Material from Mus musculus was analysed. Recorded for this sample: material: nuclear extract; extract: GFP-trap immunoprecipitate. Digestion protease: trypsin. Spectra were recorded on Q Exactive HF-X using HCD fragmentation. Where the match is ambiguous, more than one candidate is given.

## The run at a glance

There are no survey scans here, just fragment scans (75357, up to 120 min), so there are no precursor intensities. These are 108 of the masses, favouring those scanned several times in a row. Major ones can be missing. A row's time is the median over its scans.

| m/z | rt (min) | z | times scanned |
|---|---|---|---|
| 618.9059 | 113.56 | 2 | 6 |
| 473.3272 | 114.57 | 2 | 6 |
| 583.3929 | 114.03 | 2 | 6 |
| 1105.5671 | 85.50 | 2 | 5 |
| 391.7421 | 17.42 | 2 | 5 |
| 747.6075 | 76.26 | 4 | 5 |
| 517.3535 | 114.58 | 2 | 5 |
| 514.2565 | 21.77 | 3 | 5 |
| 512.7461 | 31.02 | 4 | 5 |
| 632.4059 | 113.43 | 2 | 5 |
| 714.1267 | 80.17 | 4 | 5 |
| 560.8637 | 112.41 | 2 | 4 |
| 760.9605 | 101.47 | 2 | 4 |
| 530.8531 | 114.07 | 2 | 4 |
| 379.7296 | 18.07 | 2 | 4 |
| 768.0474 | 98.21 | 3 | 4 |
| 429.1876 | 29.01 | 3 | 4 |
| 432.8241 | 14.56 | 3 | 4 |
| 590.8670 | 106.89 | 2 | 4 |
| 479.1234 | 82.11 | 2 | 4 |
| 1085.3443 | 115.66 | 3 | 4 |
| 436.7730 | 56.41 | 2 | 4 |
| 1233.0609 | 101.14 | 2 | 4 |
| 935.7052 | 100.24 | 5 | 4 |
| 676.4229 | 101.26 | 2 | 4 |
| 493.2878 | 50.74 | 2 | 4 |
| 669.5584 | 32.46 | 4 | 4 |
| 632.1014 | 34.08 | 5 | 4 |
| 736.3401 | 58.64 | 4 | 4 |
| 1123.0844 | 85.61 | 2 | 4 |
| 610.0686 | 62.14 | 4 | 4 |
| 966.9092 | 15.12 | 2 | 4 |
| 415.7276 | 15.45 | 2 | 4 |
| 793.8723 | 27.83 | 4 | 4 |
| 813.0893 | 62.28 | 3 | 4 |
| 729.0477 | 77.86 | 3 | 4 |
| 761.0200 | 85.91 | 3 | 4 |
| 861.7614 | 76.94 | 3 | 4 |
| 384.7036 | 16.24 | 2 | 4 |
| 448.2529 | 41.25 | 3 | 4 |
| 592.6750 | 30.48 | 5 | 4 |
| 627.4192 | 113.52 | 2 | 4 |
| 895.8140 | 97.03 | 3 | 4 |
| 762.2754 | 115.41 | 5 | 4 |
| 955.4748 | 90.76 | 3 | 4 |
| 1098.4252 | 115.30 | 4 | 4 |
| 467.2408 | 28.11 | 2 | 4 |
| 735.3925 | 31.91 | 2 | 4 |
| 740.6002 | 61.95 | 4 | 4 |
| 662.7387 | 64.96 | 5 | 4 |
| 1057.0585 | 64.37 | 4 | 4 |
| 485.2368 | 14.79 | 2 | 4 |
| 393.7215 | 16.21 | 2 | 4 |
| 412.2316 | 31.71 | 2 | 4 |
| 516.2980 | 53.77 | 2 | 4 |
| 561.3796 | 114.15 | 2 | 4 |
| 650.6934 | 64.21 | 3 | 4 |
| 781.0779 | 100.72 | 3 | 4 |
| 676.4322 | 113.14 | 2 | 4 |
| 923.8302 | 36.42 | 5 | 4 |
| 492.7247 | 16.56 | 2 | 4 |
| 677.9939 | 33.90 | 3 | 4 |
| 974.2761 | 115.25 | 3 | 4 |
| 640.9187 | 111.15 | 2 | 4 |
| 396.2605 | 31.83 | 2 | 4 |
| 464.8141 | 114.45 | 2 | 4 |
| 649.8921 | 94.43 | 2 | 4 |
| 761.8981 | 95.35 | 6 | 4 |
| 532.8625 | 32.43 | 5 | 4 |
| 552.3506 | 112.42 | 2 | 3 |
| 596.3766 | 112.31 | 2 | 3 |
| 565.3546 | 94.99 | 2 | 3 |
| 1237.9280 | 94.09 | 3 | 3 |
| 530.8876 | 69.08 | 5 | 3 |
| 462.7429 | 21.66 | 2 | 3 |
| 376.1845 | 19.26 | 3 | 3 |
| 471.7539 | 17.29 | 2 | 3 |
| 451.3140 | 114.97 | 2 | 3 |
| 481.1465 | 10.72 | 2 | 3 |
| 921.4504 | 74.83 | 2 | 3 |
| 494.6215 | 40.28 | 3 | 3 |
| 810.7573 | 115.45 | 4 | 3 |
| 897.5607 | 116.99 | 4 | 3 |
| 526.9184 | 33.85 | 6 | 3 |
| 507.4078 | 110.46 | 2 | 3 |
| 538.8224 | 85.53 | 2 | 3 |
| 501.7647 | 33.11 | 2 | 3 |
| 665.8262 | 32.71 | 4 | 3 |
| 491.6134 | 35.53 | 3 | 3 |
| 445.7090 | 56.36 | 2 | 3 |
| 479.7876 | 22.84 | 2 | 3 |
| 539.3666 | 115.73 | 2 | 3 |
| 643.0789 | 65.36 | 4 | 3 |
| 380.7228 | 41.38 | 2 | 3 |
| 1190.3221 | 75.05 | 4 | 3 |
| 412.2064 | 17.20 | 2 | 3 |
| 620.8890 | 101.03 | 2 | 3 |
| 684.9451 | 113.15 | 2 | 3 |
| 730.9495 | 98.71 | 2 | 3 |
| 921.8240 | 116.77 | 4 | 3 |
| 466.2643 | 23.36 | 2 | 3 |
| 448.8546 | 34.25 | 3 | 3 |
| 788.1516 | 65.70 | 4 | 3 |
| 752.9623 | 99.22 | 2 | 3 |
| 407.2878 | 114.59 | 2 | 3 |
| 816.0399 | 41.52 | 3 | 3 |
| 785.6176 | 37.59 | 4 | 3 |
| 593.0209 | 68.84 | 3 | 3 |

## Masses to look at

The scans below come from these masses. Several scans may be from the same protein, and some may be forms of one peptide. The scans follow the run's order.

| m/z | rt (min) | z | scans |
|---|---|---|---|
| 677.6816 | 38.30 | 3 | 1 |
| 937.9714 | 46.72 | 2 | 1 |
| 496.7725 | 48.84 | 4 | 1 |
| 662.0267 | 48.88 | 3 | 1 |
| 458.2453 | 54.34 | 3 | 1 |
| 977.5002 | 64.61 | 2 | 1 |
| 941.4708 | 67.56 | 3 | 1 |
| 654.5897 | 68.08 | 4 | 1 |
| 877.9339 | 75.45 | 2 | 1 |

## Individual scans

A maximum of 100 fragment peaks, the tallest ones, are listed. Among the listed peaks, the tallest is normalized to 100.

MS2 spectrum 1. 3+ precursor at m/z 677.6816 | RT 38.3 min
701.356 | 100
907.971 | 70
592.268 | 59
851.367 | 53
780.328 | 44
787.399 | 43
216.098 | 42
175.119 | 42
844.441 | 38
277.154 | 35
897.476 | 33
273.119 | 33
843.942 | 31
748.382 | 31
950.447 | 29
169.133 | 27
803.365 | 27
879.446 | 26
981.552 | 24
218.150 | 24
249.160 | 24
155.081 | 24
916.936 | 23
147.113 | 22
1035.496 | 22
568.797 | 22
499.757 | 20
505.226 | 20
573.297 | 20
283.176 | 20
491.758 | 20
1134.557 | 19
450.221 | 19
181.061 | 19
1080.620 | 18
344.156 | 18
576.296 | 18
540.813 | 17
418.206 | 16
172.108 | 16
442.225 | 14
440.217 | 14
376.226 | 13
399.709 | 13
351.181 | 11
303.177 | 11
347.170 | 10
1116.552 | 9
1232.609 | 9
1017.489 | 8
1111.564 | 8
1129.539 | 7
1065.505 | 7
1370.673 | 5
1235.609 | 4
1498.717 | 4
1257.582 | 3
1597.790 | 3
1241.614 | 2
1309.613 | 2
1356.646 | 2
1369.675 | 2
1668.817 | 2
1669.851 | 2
Peak assignments:
147.113: y(1)
218.150: y(2)
576.296: y(5)
748.382: y(7)
1035.496: y(10)
1134.557: y(11)
573.297: b(5)
701.356: b(6)
351.181: b(6)++
399.709: b(7)++
897.476: b(8)
1111.564: b(10)
1017.489: y(10)-H2O
1116.552: y(11)-H2O
1668.817: b(16)-NH3
Top hit: RSLSEQPVVDTATATEQAK - 0.99
Source protein: Negative elongation factor E (Nelfe, P19426)

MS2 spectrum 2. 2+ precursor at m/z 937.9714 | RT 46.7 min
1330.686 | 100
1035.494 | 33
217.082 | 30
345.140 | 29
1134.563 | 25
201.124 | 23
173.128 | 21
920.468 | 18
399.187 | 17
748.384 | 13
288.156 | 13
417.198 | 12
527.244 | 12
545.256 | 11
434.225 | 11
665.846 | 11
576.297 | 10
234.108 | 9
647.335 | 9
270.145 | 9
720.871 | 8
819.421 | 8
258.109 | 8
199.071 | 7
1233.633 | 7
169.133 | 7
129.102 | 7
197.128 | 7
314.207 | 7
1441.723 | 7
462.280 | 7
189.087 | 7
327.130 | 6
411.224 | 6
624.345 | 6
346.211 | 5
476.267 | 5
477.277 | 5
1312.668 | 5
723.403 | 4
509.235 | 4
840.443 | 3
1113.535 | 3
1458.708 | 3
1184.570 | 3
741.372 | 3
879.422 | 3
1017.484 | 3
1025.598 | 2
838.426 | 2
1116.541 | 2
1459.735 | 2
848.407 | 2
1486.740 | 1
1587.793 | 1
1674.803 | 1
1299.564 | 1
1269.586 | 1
Compared with scan 1, this peptide measures about 156.09 Da lighter. Shared peaks include scan 1's y(5), y(7), y(10) and y(11). Shifted by that mass: that scan's b(5) to 417.198 (b(4) here), b(6) to 545.256 (b(5) here), b(8) to 741.372 (b(7) here).
Peak assignments:
346.211: y(3)
576.297: y(5)
647.335: y(6)
748.384: y(7)
819.421: y(8)
920.468: y(9)
1035.494: y(10)
1134.563: y(11)
1233.633: y(12)
1330.686: y(13)
665.846: y(13)++
1587.793: y(15)
1674.803: y(16)
201.124: b(2)
288.156: b(3)
417.198: b(4)
545.256: b(5)
741.372: b(7)
840.443: b(8)
129.102: y(1)-H2O
1017.484: y(10)-H2O
1312.668: y(13)-H2O
1441.723: y(14)-NH3
720.871: y(14)-H2O++
270.145: b(3)-H2O
399.187: b(4)-H2O
527.244: b(5)-H2O
173.128: a(2)
169.133: internal PV-CO
189.087: internal SE-CO
197.128: internal PV
199.071: internal SE-H2O
217.082: internal SE
258.109: internal EQ
327.130: internal SEQ-H2O
345.140: internal SEQ
411.224: internal PVVD
Top hit: SLSEQPVVDTATATEQAK - 0.99
Source protein: Negative elongation factor E (Nelfe, P19426)

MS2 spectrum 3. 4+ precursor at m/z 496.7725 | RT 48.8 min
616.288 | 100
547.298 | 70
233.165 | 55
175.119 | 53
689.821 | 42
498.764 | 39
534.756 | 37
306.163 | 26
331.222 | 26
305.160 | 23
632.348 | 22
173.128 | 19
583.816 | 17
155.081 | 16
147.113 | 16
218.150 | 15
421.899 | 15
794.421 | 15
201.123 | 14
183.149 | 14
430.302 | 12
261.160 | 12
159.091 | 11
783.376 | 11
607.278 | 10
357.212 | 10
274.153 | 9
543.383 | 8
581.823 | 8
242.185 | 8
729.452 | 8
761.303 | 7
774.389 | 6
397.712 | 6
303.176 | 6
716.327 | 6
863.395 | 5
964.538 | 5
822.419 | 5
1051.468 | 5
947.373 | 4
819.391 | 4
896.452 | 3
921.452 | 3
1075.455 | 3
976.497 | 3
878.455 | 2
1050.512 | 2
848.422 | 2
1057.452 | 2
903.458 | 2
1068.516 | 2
Peak assignments:
175.119: y(1)
303.176: y(2)
547.298: y(4)
274.153: y(4)++
822.419: y(6)
242.185: b(2)
357.212: b(3)
964.538: b(9)
581.823: b(11)++
Top hit: LKDPEKGPVPTFQPFQR - 0.90
Source protein: Negative elongation factor E (Nelfe, P19426)
Probably co-isolated: WKDSDEADLVLAK, 3+, precursor 497.26. Ions: y(1) 147.113, y(2) 218.150, y(4) 430.302, y(5) 543.383, y(7) 729.452, b(6) 761.303, b(8) 947.373

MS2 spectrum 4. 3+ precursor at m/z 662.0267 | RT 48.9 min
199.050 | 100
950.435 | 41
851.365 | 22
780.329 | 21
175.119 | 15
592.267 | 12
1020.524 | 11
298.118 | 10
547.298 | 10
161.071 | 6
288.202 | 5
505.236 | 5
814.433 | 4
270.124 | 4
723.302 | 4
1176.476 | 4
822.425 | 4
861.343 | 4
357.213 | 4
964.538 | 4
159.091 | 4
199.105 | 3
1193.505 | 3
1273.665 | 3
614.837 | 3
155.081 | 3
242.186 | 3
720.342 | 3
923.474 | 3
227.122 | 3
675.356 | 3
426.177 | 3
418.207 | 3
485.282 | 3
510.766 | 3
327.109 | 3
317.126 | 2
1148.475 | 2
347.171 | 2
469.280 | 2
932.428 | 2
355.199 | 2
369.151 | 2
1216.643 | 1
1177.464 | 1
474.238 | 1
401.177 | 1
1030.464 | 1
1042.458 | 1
The same neutral mass as scan 3, at another charge and at about the same time. The peaks in common include scan 3's b(2), b(3), b(9), y(1), y(4) and y(6).
Peak assignments:
175.119: y(1)
547.298: y(4)
675.356: y(5)
822.425: y(6)
923.474: y(7)
1020.524: y(8)
510.766: y(8)++
1216.643: y(10)
1273.665: y(11)
814.433: y(14)++
242.186: b(2)
357.213: b(3)
964.538: b(9)
Top hit: LKDPEKGPVPTFQPFQR - 0.99
Source protein: Negative elongation factor E (Nelfe, P19426)

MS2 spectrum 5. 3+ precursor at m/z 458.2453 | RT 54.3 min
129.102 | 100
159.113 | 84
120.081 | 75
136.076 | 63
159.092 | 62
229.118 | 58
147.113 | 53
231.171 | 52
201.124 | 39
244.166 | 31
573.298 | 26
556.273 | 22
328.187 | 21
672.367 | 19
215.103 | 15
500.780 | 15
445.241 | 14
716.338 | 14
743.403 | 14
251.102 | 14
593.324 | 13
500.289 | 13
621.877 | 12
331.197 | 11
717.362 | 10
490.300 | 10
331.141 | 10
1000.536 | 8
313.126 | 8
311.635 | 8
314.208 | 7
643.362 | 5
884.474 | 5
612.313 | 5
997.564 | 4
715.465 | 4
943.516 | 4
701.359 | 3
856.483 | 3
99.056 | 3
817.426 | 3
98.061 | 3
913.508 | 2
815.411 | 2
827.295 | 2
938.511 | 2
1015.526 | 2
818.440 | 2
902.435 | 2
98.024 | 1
Peak assignments:
147.113: y(1)
244.166: y(2)
331.197: y(3)
445.241: y(4)
573.298: y(5)
672.367: y(6)
743.403: y(7)
856.483: y(8)
943.516: y(9)
1000.536: y(10)
500.780: y(10)++
701.359: b(7)
129.102: y(1)-H2O
556.273: y(5)-NH3
612.313: b(6)-H2O
159.113: a(2)
313.126: internal WGS-H2O
331.141: internal WGS
159.092: immonium W
Top hit: SVWGSLAVQNSPK - 0.99
Source protein: Negative elongation factor E (Nelfe, P19426)

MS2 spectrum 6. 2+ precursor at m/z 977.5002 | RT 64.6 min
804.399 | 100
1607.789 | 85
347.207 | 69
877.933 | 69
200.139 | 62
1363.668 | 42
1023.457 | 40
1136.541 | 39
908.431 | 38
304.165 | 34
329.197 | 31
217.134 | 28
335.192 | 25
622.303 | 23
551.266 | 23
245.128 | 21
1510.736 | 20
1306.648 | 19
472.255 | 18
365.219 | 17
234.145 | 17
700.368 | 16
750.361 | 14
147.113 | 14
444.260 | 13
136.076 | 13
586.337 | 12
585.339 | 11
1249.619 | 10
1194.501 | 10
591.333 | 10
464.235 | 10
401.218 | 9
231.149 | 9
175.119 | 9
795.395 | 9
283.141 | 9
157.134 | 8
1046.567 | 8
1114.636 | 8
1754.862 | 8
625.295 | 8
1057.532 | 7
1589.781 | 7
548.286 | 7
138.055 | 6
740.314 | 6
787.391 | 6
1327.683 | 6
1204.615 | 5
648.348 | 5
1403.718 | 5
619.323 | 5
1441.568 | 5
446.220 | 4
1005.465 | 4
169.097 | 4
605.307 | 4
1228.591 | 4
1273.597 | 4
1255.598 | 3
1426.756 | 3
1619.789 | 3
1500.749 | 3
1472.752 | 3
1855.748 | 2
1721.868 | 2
Peak assignments:
147.113: y(1)
234.145: y(2)
335.192: y(3)
464.235: y(4)
551.266: y(5)
622.303: y(6)
750.361: y(7)
908.431: y(9)
1023.457: y(10)
1136.541: y(11)
1249.619: y(12)
1306.648: y(13)
1363.668: y(14)
1510.736: y(15)
1607.789: y(16)
804.399: y(16)++
1754.862: y(17)
877.933: y(17)++
200.139: b(2)
347.207: b(3)
444.260: b(4)
591.333: b(5)
648.348: b(6)
1046.567: b(10)
1403.718: b(14)
446.220: y(4)-H2O
1589.781: y(16)-H2O
795.395: y(16)-H2O++
329.197: b(3)-H2O
1472.752: b(15)-H2O
217.134: internal FP-CO
245.128: internal FP
472.255: internal PFGGL
585.339: internal PFGGLL
Top hit: AKFPFGGLLDSAQASETSK - 0.99
Source protein: Sal-like protein 1 (Sall1, Q9ER74)

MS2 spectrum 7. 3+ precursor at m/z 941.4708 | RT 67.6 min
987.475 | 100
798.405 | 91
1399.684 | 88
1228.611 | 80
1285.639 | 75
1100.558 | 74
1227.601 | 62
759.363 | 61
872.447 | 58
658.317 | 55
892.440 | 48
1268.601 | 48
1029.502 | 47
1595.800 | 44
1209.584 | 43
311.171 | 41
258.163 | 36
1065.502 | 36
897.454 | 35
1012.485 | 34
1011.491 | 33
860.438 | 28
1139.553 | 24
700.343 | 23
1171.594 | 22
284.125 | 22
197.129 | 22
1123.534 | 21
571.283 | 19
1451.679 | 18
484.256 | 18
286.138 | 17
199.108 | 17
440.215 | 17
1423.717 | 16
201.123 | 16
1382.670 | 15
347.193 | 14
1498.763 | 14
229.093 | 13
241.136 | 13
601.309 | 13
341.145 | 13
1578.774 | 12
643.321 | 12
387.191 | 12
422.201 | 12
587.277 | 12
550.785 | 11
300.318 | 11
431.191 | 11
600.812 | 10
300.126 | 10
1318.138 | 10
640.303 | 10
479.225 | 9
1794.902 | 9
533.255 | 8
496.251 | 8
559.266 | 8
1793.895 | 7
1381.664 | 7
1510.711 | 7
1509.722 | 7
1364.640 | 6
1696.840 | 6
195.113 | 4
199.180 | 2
Peak assignments:
347.193: y(3)
484.256: y(4)
571.283: y(5)
759.363: y(7)
872.447: y(8)
987.475: y(9)
1100.558: y(10)
550.785: y(10)++
1171.594: y(11)
1228.611: y(12)
1285.639: y(13)
643.321: y(13)++
1399.684: y(14)
700.343: y(14)++
1498.763: y(15)
1595.800: y(16)
798.405: y(16)++
1696.840: y(17)
1793.895: y(18)
897.454: y(18)++
311.171: b(4)
440.215: b(5)
587.277: b(6)
658.317: b(7)
1029.502: b(11)
1227.601: b(13)
1423.717: b(15)
1268.601: y(13)-NH3
1381.664: y(14)-H2O
1382.670: y(14)-NH3
1578.774: y(16)-NH3
422.201: b(5)-H2O
640.303: b(7)-H2O
1011.491: b(11)-H2O
1012.485: b(11)-NH3
1209.584: b(13)-H2O
197.129: internal PV
199.108: internal PT
201.123: internal LS
229.093: internal NGG
284.125: internal PGE
286.138: internal SPT
341.145: internal GPGE
431.191: internal PGEF
496.251: internal PVNGGA
1794.902: y(18) iso1
Top hit: VGPGEFANGLSPTPVNGGALDLTSSHAEK - 0.98
Source protein: Sal-like protein 1 (Sall1, Q9ER74)

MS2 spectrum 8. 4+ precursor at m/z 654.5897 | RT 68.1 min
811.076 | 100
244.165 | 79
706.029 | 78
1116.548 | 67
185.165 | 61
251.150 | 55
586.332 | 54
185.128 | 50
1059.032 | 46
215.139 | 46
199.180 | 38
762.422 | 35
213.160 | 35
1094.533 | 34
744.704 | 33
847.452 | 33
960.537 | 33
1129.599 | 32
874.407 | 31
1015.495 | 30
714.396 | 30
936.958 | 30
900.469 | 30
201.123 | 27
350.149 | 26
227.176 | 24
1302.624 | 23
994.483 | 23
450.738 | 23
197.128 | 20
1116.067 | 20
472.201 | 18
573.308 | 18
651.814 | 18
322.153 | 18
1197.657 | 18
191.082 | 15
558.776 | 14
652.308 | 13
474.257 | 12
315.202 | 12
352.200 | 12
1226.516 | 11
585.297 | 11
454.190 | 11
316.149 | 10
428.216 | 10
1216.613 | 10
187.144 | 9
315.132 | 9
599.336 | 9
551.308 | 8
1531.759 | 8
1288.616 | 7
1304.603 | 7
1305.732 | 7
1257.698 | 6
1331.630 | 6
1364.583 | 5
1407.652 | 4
Peak assignments:
244.165: y(2)
315.202: y(3)
714.396: y(6)
900.469: y(7)
450.738: y(7)++
1015.495: y(8)
1116.548: y(9)
558.776: y(9)++
1302.624: y(10)
651.814: y(10)++
706.029: y(17)+++
811.076: y(20)+++
185.128: b(2)
316.149: internal TVD
Top hit: AITVDPIRGNLYWTDWNREAPK - 0.90
Source protein: Nidogen-2 (Nid2, O88322)

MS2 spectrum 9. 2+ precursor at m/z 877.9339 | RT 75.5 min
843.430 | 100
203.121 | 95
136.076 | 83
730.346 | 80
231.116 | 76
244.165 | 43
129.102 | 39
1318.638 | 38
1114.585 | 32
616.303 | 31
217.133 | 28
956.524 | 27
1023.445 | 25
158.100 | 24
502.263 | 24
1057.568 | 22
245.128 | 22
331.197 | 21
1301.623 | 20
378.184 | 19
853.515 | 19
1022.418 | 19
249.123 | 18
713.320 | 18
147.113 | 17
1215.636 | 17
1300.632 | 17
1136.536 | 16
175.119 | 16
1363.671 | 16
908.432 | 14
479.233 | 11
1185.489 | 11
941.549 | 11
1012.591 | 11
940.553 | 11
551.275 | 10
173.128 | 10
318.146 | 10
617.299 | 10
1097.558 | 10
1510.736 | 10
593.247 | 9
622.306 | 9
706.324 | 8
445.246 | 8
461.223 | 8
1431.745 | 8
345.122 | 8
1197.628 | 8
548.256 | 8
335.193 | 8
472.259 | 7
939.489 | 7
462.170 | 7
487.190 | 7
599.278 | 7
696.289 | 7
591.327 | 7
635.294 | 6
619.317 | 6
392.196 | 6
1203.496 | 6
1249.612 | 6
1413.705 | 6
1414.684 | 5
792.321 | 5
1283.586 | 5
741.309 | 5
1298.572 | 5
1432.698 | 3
Against scan 6, the neutral mass is about 199.13 Da lighter. Shared peaks include scan 6's y(5), y(6), y(9), y(10), y(11), y(12), y(14) and y(15). Moved by the same mass: scan 6's b(4) to 245.128 (b(2) here), b(5) to 392.196 (b(3) here).
Peak assignments:
147.113: y(1)
335.193: y(3)
551.275: y(5)
622.306: y(6)
908.432: y(9)
1023.445: y(10)
1136.536: y(11)
1249.612: y(12)
1363.671: y(14)
1510.736: y(15)
245.128: b(2)
392.196: b(3)
619.317: b(6)
129.102: y(1)-H2O
616.303: y(12)-H2O++
217.133: a(2)
591.327: a(6)
Top hit: FPFGGLLDSAQASETSK - 0.99
Source protein: Sal-like protein 1 (Sall1, Q9ER74)

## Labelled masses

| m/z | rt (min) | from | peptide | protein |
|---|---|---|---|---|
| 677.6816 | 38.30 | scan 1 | RSLSEQPVVDTATATEQAK | Nelfe |
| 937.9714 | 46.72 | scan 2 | SLSEQPVVDTATATEQAK | Nelfe |
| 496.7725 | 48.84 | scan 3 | LKDPEKGPVPTFQPFQR | Nelfe |
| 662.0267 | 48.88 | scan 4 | LKDPEKGPVPTFQPFQR | Nelfe |
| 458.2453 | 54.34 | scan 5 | SVWGSLAVQNSPK | Nelfe |
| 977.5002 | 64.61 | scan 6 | AKFPFGGLLDSAQASETSK | Sall1 |
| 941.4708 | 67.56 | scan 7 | VGPGEFANGLSPTPVNGGALDLTSSHAEK | Sall1 |
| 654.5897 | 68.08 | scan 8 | AITVDPIRGNLYWTDWNREAPK | Nid2 |
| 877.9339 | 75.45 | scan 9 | FPFGGLLDSAQASETSK | Sall1 |

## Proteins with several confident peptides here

- Scans 1, 2, 3, 4 and 5: 4 peptides of Negative elongation factor E (Nelfe, P19426). These scans cover residues 48-66, 96-112 and 347-359 of its 375 residues.
- Scans 6, 7 and 9: 3 peptides of Sal-like protein 1 (Sall1, Q9ER74). These scans cover residues 671-689 and 950-978 of its 1322 residues.